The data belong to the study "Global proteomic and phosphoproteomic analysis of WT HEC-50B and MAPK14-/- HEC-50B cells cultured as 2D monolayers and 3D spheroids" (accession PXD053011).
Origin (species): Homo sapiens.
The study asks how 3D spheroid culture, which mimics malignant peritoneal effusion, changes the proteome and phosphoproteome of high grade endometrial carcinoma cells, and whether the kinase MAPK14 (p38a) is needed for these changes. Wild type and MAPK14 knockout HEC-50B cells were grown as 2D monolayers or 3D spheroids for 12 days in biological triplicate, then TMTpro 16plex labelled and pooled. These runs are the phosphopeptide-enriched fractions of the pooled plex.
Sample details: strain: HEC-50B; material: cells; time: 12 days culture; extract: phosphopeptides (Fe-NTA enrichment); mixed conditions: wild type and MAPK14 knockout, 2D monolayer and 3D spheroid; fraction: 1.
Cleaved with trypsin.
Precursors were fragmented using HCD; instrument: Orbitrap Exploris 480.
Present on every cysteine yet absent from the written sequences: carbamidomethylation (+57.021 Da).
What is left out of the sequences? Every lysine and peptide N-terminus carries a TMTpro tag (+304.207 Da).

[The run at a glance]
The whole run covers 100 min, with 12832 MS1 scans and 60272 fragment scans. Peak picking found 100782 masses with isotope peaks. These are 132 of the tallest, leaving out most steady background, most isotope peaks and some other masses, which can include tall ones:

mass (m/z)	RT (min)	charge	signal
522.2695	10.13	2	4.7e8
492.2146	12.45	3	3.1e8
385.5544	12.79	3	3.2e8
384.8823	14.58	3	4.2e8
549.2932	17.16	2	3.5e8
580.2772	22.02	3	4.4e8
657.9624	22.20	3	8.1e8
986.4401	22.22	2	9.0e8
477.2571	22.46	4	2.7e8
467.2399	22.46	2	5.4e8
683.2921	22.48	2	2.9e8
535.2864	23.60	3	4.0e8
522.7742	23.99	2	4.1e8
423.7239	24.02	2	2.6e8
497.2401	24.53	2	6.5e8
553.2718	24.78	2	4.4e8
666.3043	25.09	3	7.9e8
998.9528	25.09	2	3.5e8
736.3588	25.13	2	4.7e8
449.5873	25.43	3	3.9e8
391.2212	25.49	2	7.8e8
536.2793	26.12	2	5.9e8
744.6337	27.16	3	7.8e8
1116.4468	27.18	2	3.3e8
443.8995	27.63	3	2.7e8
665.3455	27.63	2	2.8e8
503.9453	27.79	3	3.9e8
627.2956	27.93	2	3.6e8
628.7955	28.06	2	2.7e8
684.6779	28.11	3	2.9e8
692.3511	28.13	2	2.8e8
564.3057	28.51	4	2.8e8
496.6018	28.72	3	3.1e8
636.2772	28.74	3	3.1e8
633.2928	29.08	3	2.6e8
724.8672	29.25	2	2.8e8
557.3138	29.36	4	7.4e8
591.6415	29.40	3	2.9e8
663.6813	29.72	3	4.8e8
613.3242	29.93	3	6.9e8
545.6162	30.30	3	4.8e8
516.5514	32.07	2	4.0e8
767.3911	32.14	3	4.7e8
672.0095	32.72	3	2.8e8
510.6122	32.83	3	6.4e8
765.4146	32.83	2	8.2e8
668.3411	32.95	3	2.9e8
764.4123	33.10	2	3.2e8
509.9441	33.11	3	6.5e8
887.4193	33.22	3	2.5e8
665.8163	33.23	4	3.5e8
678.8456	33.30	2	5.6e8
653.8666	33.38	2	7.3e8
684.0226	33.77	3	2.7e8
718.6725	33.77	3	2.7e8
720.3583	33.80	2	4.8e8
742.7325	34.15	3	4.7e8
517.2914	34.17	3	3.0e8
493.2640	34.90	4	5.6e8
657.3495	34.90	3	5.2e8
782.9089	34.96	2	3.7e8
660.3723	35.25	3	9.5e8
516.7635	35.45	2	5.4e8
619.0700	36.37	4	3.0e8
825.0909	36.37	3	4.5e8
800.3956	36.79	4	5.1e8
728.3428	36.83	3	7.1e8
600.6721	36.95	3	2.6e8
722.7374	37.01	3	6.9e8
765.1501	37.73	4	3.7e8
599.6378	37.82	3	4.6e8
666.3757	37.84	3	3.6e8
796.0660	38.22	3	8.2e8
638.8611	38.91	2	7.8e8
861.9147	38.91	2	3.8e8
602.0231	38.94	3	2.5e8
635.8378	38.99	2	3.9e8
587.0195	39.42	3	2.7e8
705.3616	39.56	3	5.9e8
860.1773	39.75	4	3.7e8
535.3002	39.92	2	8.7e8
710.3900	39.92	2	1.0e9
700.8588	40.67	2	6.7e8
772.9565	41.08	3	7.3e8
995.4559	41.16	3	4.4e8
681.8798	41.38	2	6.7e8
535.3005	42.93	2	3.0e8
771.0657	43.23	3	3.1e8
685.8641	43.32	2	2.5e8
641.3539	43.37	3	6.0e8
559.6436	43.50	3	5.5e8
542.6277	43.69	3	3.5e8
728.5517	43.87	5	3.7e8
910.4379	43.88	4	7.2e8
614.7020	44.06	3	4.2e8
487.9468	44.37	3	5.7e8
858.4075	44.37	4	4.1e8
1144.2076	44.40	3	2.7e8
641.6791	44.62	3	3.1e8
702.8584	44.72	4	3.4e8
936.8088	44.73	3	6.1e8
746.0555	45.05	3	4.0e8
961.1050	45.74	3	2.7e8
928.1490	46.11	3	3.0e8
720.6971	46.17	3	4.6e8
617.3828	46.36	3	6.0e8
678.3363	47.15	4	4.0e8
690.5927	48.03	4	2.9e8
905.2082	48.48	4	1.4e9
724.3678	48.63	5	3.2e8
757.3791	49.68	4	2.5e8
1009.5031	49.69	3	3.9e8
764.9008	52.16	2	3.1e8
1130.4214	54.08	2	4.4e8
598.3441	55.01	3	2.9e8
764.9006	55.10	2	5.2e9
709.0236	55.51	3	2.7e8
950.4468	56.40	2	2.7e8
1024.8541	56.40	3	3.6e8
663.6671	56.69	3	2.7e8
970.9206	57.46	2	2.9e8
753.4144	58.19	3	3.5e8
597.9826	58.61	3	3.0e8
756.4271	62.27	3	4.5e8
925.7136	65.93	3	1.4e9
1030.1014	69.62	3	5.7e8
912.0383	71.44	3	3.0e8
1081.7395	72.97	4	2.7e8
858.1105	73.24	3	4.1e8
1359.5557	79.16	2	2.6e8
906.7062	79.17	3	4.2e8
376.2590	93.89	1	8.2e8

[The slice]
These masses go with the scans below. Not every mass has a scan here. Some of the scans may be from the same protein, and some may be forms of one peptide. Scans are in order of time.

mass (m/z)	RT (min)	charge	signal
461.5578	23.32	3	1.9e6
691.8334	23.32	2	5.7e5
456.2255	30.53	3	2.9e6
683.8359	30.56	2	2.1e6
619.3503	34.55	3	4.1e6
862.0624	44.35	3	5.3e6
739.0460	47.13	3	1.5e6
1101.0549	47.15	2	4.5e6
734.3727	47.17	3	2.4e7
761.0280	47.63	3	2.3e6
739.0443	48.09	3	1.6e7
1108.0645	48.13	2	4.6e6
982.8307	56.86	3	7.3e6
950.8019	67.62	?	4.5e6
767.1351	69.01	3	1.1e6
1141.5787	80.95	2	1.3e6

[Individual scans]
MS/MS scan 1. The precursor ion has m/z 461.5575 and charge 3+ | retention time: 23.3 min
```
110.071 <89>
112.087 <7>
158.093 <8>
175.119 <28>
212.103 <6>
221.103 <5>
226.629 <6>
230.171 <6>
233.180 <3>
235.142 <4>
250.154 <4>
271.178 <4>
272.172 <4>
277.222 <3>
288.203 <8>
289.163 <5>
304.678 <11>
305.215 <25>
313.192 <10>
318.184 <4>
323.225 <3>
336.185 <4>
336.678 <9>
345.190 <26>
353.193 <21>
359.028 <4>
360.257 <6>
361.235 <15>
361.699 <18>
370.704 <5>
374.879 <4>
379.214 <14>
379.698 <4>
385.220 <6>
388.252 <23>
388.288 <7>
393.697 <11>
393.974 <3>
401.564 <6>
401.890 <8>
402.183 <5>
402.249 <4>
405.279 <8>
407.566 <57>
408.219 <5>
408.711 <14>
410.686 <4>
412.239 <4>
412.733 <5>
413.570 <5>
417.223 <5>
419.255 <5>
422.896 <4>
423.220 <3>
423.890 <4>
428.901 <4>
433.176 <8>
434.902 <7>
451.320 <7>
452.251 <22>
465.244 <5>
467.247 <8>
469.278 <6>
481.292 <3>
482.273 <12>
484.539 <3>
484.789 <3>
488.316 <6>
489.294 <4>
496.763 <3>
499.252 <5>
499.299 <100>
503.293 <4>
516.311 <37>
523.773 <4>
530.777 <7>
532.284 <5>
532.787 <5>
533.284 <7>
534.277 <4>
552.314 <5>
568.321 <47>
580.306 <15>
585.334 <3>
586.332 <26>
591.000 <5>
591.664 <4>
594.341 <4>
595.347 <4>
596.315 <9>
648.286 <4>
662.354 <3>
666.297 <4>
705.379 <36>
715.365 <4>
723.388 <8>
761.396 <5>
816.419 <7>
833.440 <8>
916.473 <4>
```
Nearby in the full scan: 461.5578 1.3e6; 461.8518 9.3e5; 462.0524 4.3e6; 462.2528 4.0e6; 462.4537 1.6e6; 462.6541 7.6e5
Best candidate: M(+15.99)QHS(+79.97)PNLR (confidence 0.99)
Explained peaks: 499.299 y4, 110.071 immonium H, 568.321 y5-H3PO4, 516.311 b2-CH4SO, 705.379 y6-H3PO4, 175.119 y1, 305.215 whole tag, 452.251 b1, 353.193 y6-H3PO4 2+, 580.306 b2, 482.273 y4-NH3, 393.697 b4-H3PO4 2+, 833.440 y7-H3PO4, 158.093 y1-NH3, 288.203 y2, 112.087 immonium R-NH3, 385.220 y3-NH3, 212.103 PN internal, 402.183 y6 2+, 417.223 y7-H3PO4 2+, 552.314 a2, 499.252 b6-H3PO4 2+, 666.297 y5, 250.154 y4 2+, 402.249 y3, 428.901 precursor-H3PO4 3+, 648.286 y5-H2O, 271.178 y2-NH3, 481.292 y4-H2O

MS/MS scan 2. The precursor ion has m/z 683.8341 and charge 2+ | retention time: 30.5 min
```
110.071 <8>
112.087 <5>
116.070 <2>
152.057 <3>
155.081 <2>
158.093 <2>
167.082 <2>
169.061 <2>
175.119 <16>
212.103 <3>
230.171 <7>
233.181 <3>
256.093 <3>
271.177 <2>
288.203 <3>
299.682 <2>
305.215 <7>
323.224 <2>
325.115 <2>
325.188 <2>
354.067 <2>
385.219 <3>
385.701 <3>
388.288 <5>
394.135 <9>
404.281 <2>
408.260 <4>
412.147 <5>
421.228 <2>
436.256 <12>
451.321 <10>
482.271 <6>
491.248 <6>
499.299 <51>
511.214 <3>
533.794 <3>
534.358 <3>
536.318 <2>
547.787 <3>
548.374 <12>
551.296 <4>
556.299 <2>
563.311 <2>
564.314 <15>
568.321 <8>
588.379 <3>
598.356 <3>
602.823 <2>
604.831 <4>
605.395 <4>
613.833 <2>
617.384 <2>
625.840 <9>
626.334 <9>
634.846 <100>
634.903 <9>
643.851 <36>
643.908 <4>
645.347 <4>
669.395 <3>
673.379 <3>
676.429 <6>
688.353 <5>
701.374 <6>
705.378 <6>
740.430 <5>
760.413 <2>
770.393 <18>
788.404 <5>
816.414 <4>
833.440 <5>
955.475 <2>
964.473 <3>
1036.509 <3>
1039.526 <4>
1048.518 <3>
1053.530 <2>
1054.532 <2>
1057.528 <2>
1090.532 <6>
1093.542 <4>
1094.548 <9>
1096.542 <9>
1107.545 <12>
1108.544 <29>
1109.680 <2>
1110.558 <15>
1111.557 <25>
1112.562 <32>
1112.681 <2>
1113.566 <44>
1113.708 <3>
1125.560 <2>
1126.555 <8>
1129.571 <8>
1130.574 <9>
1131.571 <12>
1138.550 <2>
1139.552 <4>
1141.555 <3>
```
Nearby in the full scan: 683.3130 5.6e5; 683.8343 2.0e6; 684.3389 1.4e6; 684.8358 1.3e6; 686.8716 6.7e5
Against scan 1, the neutral mass is about 16.00 Da lighter. Recurring here: that scan's y1, y2 and y4. Shifted by that mass: that scan's b1 to 436.256, b2 to 564.314.
Best candidate: MQHS(+79.97)PNLR (confidence 0.99)
Explained peaks: 634.846 precursor-H3PO4 2+, 499.299 y4, 770.393 b4-H3PO4, 175.119 y1, 564.314 b2, 436.256 b1, 110.071 immonium H, 568.321 y5-H3PO4, 305.215 whole tag, 701.374 b3, 482.271 y4-NH3, 705.378 y6-H3PO4, 491.248 b6-H3PO4 2+, 833.440 y7-H3PO4, 112.087 immonium R-NH3, 408.260 a1, 385.219 y3-NH3, 673.379 a3, 288.203 y2, 385.701 b4-H3PO4 2+, 547.787 b7-H3PO4 2+, 325.188 PNL internal, 158.093 y1-NH3, 536.318 a2, 271.177 y2-NH3

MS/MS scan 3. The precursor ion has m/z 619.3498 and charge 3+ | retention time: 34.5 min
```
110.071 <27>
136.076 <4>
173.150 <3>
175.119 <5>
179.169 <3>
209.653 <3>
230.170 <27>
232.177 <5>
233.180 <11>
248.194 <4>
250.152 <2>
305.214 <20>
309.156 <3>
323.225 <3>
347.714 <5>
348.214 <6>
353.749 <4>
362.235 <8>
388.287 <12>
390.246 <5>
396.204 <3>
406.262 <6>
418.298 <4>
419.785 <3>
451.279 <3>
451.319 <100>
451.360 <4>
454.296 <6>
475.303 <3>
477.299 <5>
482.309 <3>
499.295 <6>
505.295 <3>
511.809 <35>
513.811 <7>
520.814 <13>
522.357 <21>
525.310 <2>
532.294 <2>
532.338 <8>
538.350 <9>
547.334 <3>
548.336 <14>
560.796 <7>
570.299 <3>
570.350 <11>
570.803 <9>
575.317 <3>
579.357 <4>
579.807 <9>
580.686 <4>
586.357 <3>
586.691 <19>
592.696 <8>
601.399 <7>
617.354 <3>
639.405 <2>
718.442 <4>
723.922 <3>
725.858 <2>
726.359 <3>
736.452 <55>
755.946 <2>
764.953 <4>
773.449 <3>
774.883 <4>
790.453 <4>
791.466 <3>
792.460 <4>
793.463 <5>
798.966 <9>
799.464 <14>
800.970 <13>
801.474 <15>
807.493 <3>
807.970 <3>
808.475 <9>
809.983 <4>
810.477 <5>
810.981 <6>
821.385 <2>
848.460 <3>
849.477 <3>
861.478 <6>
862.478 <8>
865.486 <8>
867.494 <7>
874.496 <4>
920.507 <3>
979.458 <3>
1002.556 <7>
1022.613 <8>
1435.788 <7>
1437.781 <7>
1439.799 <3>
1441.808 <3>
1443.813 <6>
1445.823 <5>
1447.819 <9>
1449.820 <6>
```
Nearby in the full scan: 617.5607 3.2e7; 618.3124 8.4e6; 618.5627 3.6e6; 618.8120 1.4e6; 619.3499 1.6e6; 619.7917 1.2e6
Best candidate: TKS(+79.97)DPTSK (confidence 0.98)
Explained peaks: 451.319 y1, 736.452 y4, 511.809 b4-H3PO4 2+, 305.214 whole tag, 586.691 precursor-H3PO4 3+, 538.350 y2, 1022.613 b4-H3PO4, 560.796 b4 2+, 454.296 b3-H3PO4 2+, 406.262 b1, 718.442 y4-H2O, 419.785 b2 2+, 920.507 y6-H3PO4, 639.405 y3

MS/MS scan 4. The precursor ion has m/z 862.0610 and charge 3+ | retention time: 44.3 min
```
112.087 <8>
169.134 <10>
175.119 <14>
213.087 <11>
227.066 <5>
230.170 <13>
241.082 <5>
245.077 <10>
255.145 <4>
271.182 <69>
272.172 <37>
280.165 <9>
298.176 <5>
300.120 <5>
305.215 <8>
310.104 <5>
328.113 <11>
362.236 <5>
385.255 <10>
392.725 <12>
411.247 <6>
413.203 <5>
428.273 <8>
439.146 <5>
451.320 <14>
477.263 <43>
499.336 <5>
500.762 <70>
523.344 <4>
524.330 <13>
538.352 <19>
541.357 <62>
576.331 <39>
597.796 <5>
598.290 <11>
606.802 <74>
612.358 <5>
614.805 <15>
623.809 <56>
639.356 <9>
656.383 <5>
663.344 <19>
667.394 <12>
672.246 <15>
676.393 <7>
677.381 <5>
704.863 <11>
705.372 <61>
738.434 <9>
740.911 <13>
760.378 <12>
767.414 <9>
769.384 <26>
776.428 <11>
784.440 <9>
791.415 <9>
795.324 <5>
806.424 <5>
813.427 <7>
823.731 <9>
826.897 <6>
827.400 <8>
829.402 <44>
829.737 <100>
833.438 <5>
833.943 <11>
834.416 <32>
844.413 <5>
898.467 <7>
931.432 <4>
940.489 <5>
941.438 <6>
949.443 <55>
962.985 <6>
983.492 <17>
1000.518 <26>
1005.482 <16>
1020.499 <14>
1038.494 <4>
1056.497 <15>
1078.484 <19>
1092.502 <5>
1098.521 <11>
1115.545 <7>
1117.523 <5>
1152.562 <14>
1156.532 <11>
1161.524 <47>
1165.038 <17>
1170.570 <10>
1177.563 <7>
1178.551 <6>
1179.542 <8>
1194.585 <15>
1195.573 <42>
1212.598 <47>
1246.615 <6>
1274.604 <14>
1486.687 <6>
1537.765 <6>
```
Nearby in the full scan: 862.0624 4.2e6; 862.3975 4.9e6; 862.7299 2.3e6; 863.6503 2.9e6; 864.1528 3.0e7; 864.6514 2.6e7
Best candidate: GDVEEDET(+79.97)IPDSEQDIRPR (confidence 0.99)
Explained peaks: 829.737 precursor-H3PO4 3+ isotope, 606.802 y10 2+, 500.762 y8 2+, 271.182 y4 2+, 541.357 y4, 705.372 b4, 949.443 b6, 1212.598 y10, 1161.524 b8-H3PO4, 829.402 precursor-H3PO4 3+, 477.263 b2, 1195.573 y10-NH3, 576.331 b3, 272.172 y2, 834.416 b5, 1000.518 y8, 769.384 y13-H3PO4 2+, 1078.484 b7, 663.344 y11 2+, 983.492 y8-NH3, 1005.482 y17-H3PO4 2+, 672.246 PDSEQD internal, 1194.585 y10-H2O, 1274.604 b9-H3PO4, 175.119 y1, 524.330 y4-NH3, 392.725 y6 2+, 704.863 y12-H3PO4 2+, 213.087 PD internal, 1098.521 y9-NH3, 598.290 y10-NH3 2+, 245.077 ED internal, 767.414 y6-NH3, 639.356 y5-NH3, 784.440 y6, 827.400 y14-H3PO4 2+ isotope, 305.215 whole tag, 112.087 immonium R-NH3, 428.273 y3, 1115.545 y9, 411.247 y3-NH3, 1486.687 b11-H3PO4, 826.897 y14-H3PO4 2+, 1537.765 y13-H3PO4, 300.120 PDS internal, 656.383 y5, 597.796 y10-H2O 2+, 413.203 IPDS internal, 362.236 b1, 677.381 a4, 227.066 ED-H2O internal, 806.424 a5, 931.432 b6-H2O, 523.344 y4-H2O, 255.145 y2-NH3

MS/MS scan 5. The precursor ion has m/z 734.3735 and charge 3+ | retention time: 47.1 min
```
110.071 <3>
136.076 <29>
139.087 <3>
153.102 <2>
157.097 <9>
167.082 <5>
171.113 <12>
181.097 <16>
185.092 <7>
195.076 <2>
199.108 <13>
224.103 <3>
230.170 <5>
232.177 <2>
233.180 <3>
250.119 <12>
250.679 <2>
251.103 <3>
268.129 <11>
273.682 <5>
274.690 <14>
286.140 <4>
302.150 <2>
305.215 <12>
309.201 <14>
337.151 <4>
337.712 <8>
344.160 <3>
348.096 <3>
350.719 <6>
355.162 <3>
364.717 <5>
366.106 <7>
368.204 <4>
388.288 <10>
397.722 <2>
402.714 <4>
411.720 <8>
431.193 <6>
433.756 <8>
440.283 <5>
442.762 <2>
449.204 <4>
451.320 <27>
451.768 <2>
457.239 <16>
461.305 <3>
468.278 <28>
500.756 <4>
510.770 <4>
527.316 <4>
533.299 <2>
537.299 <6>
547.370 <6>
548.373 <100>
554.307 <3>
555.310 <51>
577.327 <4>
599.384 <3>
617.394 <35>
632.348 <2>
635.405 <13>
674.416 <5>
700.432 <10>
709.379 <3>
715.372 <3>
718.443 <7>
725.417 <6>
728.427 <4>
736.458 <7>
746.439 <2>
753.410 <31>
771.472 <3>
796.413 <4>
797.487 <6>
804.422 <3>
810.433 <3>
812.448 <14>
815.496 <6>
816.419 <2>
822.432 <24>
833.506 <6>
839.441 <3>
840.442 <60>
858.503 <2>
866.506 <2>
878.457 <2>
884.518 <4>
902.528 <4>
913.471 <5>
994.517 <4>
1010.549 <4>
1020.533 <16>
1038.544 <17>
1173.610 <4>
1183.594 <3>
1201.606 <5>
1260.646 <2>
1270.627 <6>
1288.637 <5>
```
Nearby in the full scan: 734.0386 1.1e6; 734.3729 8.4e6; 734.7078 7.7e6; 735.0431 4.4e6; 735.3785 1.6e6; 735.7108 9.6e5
Best candidate: YSPTSPTYSPTS(+79.97)PK (confidence 0.98)
Explained peaks: 548.373 y2, 840.442 b5, 555.310 b2, 617.394 y3-H3PO4, 753.410 b4, 136.076 immonium Y, 468.278 b1, 451.320 y1, 822.432 b5-H2O, 1038.544 b7, 181.097 PT-H2O internal, 457.239 y5 2+, 1020.533 b7-H2O, 812.448 a5, 274.690 y2 2+, 309.201 y3-H3PO4 2+, 199.108 PT internal, 171.113 PT-CO internal, 305.215 whole tag, 268.129 SPT-H2O internal, 157.097 SP-CO internal, 185.092 SP internal, 718.443 y4-H3PO4, 366.106 PTS(+79.97) internal, 815.496 y5-H3PO4, 725.417 a4, 1270.627 b9-H2O, 537.299 b2-H2O, 913.471 y5, 167.082 SP-H2O internal, 440.283 a1, 1288.637 b9, 1201.606 b8, 1173.610 a8, 1010.549 a7, 902.528 y6-H3PO4, 527.316 a2, 449.204 SPTY internal, 286.140 SPT internal, 500.756 y6 2+, 348.096 PTS(+79.97)-H2O internal, 715.372 y3, 251.103 YS internal, 1183.594 b8-H2O, 533.299 y7-H3PO4 2+, 632.348 y9-H3PO4 2+, 816.419 y4, 1260.646 a9, 451.768 y6-H3PO4 2+

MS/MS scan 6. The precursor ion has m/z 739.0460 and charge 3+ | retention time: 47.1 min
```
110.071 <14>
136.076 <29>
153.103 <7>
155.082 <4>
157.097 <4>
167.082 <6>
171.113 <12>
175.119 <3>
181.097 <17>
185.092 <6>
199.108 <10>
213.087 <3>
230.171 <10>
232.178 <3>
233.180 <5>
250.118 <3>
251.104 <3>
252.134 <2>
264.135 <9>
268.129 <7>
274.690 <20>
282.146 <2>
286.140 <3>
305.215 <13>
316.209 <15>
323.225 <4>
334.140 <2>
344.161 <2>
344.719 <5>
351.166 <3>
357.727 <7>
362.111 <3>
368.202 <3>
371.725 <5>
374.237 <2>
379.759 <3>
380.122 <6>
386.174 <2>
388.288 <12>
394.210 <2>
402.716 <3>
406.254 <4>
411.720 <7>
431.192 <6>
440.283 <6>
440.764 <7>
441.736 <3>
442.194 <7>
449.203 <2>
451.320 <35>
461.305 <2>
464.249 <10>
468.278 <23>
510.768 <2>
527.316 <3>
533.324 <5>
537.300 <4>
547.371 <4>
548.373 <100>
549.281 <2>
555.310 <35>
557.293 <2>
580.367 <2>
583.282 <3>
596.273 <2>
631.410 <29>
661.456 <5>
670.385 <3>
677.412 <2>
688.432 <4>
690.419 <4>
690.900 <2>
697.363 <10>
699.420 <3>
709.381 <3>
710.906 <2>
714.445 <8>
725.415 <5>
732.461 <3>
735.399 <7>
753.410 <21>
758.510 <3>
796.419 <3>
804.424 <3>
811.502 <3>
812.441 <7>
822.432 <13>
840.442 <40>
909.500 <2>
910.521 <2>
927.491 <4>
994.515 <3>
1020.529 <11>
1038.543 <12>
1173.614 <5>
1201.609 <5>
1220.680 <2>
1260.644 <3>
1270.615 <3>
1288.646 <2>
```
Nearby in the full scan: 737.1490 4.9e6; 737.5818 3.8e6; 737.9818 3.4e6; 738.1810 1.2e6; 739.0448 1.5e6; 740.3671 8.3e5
Best candidate: YSPTSPTYSPTT(+79.97)PK (confidence 0.99)
Explained peaks: 548.373 y2, 840.442 b5, 555.310 b2, 451.320 y1, 631.410 y3-H3PO4, 136.076 immonium Y, 468.278 b1, 753.410 b4, 274.690 y2 2+, 181.097 PT-H2O internal, 316.209 y3-H3PO4 2+, 305.215 whole tag, 822.432 b5-H2O, 1038.543 b7, 171.113 PT-CO internal, 1020.529 b7-H2O, 199.108 PT internal, 464.249 y5 2+, 268.129 SPT-H2O internal, 735.399 b4-H2O, 440.283 a1, 380.122 PTT(+79.97) internal, 185.092 SP internal, 167.082 SP-H2O internal, 1201.609 b8, 725.415 a4, 1173.614 a8, 157.097 SP-CO internal, 927.491 y5, 537.300 b2-H2O, 251.104 YS internal, 286.140 SPT internal, 527.316 a2, 362.111 PTT(+79.97)-H2O internal, 1260.644 a9, 732.461 y4-H3PO4, 449.203 SPTY internal, 1288.646 b9

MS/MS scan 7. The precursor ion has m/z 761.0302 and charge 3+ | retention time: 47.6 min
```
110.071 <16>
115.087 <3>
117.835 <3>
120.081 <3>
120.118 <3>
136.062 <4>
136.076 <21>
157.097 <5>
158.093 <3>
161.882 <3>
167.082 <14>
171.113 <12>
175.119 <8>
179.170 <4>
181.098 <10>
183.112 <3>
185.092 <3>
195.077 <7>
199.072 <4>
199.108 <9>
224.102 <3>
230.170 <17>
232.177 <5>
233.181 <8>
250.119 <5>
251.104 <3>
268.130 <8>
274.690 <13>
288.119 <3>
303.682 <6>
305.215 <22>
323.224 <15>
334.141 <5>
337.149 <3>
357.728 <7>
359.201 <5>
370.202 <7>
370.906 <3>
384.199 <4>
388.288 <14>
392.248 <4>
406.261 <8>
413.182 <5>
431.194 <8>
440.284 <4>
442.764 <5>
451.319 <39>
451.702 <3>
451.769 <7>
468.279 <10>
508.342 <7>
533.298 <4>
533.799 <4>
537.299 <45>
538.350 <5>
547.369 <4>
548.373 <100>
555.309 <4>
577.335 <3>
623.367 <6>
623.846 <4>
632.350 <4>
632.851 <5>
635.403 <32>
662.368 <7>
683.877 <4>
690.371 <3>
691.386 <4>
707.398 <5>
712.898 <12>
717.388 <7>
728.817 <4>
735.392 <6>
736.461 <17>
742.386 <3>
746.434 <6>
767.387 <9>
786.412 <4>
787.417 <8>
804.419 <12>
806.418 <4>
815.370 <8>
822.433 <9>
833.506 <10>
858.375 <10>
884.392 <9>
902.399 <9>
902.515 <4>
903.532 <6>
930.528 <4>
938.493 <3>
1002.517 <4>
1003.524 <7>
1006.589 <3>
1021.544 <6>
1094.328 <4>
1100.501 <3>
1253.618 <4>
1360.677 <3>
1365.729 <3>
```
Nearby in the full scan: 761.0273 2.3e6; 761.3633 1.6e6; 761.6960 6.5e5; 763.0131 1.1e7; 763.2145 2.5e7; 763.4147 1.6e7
Against scan 5, this peptide measures about 79.97 Da heavier. The peaks in common include that scan's b1, y1, y2 and y2 2+.
Best candidate: YS(+79.97)PTSPTYS(+79.97)PTSPK (confidence 0.80) or YSPTS(+79.97)PTYS(+79.97)PTSPK (confidence 0.10)
Explained peaks for the first candidate: 548.373 y2, 537.299 b2-H3PO4, 451.319 y1, 635.403 y3, 305.215 whole tag, 136.076 immonium Y, 167.082 SP-H2O internal, 274.690 y2 2+, 171.113 PT-CO internal, 181.098 PT-H2O internal, 833.506 y5, 468.279 b1, 822.433 b5-H3PO4, 199.108 PT internal, 902.399 b5-H2O, 815.370 b4-H2O, 451.769 y6-H3PO4 2+, 632.851 y9-H3PO4 2+ isotope, 157.097 SP-CO internal, 533.799 y7-H3PO4 2+ isotope, 533.298 y7-H3PO4 2+, 440.284 a1, 632.350 y9-H3PO4 2+, 1100.501 b7-H2O, 185.092 SP internal

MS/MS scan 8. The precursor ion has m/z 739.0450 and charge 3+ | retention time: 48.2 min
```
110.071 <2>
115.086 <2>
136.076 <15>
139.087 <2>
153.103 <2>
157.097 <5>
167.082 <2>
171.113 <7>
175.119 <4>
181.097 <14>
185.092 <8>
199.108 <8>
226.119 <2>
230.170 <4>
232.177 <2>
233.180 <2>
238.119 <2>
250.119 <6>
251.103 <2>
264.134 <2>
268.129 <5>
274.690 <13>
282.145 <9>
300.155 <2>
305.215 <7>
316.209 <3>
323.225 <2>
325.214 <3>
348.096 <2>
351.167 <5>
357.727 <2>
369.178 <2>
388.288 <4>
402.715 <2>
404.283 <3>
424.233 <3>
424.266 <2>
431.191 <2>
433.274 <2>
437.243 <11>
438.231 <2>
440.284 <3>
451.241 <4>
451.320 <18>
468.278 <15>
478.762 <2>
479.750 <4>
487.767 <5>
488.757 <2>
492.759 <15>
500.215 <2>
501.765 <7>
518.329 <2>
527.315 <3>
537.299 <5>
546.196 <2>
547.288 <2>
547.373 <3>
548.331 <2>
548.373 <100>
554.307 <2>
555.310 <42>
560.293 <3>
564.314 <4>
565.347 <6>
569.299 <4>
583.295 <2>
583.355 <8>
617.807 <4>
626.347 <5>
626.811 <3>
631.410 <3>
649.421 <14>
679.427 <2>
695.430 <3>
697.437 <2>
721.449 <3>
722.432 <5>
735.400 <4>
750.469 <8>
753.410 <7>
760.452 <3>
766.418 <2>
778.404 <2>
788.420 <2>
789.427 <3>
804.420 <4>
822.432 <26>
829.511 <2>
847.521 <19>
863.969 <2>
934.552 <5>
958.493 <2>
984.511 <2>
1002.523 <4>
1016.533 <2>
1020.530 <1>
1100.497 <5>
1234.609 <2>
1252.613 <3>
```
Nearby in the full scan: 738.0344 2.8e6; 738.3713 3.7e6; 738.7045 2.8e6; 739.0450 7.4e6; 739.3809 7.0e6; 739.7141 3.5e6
Same precursor as scan 6. A modification may sit on another residue here, which would move the fragments between the two sites. The peaks in common include that scan's b1, b2, b4, y1, y2 and y2 2+.
Best candidate: YSPTS(+79.97)PTYSPTTPK (confidence 0.95)
Explained peaks: 548.373 y2, 555.310 b2, 822.432 b5-H3PO4, 847.521 y5, 451.320 y1, 136.076 immonium Y, 468.278 b1, 181.097 PT-H2O internal, 649.421 y3, 274.690 y2 2+, 282.145 PTT-H2O internal, 185.092 SP internal, 199.108 PT internal, 750.469 y4, 753.410 b4, 171.113 PT-CO internal, 305.215 whole tag, 537.299 b2-H2O, 1100.497 b7-H2O, 934.552 y6, 157.097 SP-CO internal, 735.400 b4-H2O, 325.214 y3 2+, 316.209 y3-H2O 2+, 440.284 a1, 631.410 y3-H2O, 527.315 a2, 167.082 SP-H2O internal, 424.266 y5 2+, 251.103 YS internal, 300.155 PTT internal, 829.511 y5-H2O, 1020.530 b7-H3PO4

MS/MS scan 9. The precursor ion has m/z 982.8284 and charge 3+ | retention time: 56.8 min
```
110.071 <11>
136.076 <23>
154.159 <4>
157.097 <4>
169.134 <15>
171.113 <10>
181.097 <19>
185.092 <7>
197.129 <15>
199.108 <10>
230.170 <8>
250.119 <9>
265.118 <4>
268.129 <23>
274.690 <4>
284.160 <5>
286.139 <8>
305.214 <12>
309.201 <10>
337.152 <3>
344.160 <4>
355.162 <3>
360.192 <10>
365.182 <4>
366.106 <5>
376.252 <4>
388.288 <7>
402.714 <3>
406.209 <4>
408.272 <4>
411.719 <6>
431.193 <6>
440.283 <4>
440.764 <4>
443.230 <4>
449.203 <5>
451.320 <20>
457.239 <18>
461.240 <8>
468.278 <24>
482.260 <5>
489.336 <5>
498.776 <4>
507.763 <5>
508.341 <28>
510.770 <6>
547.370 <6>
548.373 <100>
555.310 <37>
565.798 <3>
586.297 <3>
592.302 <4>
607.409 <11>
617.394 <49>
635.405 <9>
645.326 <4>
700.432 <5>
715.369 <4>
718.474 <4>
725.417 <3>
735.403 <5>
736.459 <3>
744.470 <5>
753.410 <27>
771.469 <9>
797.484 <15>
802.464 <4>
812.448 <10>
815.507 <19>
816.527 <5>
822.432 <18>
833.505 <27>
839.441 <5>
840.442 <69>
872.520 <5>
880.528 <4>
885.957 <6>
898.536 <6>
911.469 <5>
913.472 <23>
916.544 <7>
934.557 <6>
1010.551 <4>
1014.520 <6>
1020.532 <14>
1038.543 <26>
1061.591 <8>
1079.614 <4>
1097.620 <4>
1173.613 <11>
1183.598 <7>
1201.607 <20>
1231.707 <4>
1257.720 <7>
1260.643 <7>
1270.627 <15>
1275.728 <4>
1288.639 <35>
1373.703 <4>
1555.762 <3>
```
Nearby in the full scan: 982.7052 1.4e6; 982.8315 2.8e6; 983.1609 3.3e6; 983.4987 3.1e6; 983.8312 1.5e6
Best candidate: YSPTSPTYSPTSPVYTPTS(+79.97)PK (confidence 0.98)
Explained peaks: 548.373 y2, 840.442 b5, 617.394 y3-H3PO4, 555.310 b2, 1288.639 b9, 753.410 b4, 1038.543 b7, 468.278 b1, 268.129 SPT-H2O internal, 913.472 y5, 136.076 immonium Y, 1201.607 b8, 451.320 y1, 181.097 PT-H2O internal, 457.239 y5 2+, 822.432 b5-H2O, 169.134 PV-CO internal, 1270.627 b9-H2O, 197.129 PV internal, 1020.532 b7-H2O, 305.214 whole tag, 1173.613 a8, 812.448 a5, 171.113 PT-CO internal, 199.108 PT internal, 309.201 y3-H3PO4 2+, 360.192 PVY internal, 461.240 PVYT internal, 286.139 SPT internal, 916.544 y6-H3PO4, 1183.598 b8-H2O, 185.092 SP internal, 1260.643 a9, 1014.520 y6, 449.203 SPTY internal, 284.160 SPV internal, 366.106 PTS(+79.97) internal, 482.260 PTSPV internal, 735.403 b4-H2O, 507.763 y6 2+, 265.118 TY internal, 1373.703 y9, 715.369 y3, 274.690 y2 2+, 1275.728 y9-H3PO4, 440.283 a1, 645.326 PTSPVY internal, 157.097 SP-CO internal, 1010.551 a7, 1079.614 y7-H3PO4, 1555.762 b12-H2O, 725.417 a4

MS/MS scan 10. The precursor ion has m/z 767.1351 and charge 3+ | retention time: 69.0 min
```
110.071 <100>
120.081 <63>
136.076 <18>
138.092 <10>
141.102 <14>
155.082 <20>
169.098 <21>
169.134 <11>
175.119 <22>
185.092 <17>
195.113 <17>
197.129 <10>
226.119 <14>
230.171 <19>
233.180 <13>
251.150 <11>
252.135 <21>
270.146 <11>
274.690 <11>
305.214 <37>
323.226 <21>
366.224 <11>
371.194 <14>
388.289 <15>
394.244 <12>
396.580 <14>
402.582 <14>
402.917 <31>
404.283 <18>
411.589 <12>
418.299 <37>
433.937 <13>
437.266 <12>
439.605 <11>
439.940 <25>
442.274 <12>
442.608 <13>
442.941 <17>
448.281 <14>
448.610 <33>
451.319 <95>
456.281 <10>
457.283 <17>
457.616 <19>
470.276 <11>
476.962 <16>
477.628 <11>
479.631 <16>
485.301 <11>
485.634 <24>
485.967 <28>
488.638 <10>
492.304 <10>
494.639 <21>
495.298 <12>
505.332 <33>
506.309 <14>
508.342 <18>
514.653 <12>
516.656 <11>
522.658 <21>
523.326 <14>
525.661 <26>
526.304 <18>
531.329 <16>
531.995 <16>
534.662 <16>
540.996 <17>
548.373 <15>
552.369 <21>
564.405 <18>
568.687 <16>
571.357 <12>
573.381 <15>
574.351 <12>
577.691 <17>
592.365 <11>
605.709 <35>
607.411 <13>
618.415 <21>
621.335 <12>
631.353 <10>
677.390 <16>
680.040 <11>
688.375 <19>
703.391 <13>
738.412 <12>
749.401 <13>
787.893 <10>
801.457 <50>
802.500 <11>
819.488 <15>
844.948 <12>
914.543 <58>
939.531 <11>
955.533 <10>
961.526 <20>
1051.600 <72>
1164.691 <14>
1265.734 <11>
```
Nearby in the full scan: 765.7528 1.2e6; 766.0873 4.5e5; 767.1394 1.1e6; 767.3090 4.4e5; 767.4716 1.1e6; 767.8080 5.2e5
Best candidate: no reliable match

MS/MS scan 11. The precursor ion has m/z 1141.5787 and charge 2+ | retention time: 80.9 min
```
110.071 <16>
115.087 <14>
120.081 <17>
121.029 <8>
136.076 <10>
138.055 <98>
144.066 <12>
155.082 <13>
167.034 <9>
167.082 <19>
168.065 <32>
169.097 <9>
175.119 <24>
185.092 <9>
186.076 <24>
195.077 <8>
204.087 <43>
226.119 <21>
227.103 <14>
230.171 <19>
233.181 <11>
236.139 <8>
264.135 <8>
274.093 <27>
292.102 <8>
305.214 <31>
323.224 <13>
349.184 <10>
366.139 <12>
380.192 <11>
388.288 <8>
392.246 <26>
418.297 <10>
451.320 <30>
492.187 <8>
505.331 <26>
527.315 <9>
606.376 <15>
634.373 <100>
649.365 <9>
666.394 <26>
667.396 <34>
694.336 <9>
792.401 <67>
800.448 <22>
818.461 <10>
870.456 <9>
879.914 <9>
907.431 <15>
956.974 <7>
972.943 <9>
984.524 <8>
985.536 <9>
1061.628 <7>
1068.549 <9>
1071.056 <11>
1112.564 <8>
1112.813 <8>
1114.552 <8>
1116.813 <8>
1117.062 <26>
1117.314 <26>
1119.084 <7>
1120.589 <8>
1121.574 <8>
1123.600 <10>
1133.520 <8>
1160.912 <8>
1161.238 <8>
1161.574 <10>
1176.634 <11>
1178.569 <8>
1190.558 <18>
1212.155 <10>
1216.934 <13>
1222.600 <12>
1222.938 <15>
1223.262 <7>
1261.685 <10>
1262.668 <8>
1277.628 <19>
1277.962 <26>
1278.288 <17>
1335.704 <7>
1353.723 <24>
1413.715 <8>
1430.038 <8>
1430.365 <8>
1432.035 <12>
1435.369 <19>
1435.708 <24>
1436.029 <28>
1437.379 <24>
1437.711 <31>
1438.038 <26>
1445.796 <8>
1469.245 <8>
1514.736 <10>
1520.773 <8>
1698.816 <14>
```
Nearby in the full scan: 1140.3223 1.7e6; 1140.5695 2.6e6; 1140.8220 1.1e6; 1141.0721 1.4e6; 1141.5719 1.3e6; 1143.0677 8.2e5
Best candidate: unidentified

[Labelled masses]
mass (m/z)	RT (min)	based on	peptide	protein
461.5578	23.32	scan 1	M(+15.99)QHS(+79.97)PNLR	NEBL
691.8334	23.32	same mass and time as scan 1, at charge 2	M(+15.99)QHS(+79.97)PNLR	NEBL
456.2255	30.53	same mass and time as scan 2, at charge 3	MQHS(+79.97)PNLR	NEBL
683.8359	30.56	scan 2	MQHS(+79.97)PNLR	NEBL
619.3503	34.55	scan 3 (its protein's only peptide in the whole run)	TKS(+79.97)DPTSK	FRMPD3 (rests on one peptide)
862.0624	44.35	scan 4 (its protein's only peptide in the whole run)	GDVEEDET(+79.97)IPDSEQDIRPR	TNPO1 (rests on one peptide)
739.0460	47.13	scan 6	YSPTSPTYSPTT(+79.97)PK	POLR2A
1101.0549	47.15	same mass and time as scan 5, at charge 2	YSPTSPTYSPTS(+79.97)PK	POLR2A
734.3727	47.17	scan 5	YSPTSPTYSPTS(+79.97)PK	POLR2A
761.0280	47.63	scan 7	YS(+79.97)PTSPTYS(+79.97)PTSPK (site uncertain)	POLR2A
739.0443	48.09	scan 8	YSPTS(+79.97)PTYSPTTPK	POLR2A
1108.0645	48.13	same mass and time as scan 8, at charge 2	YSPTS(+79.97)PTYSPTTPK	POLR2A
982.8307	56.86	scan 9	YSPTSPTYSPTSPVYTPTS(+79.97)PK	POLR2A
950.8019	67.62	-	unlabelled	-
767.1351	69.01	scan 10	unlabelled	-
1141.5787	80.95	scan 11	unlabelled	-

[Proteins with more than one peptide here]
- Scans 5, 6, 7, 8 and 9: 3 peptides of DNA-directed RNA polymerase II subunit RPB1 (POLR2A, P24928). These scans cover residues 1874-1922 of its 1970 residues.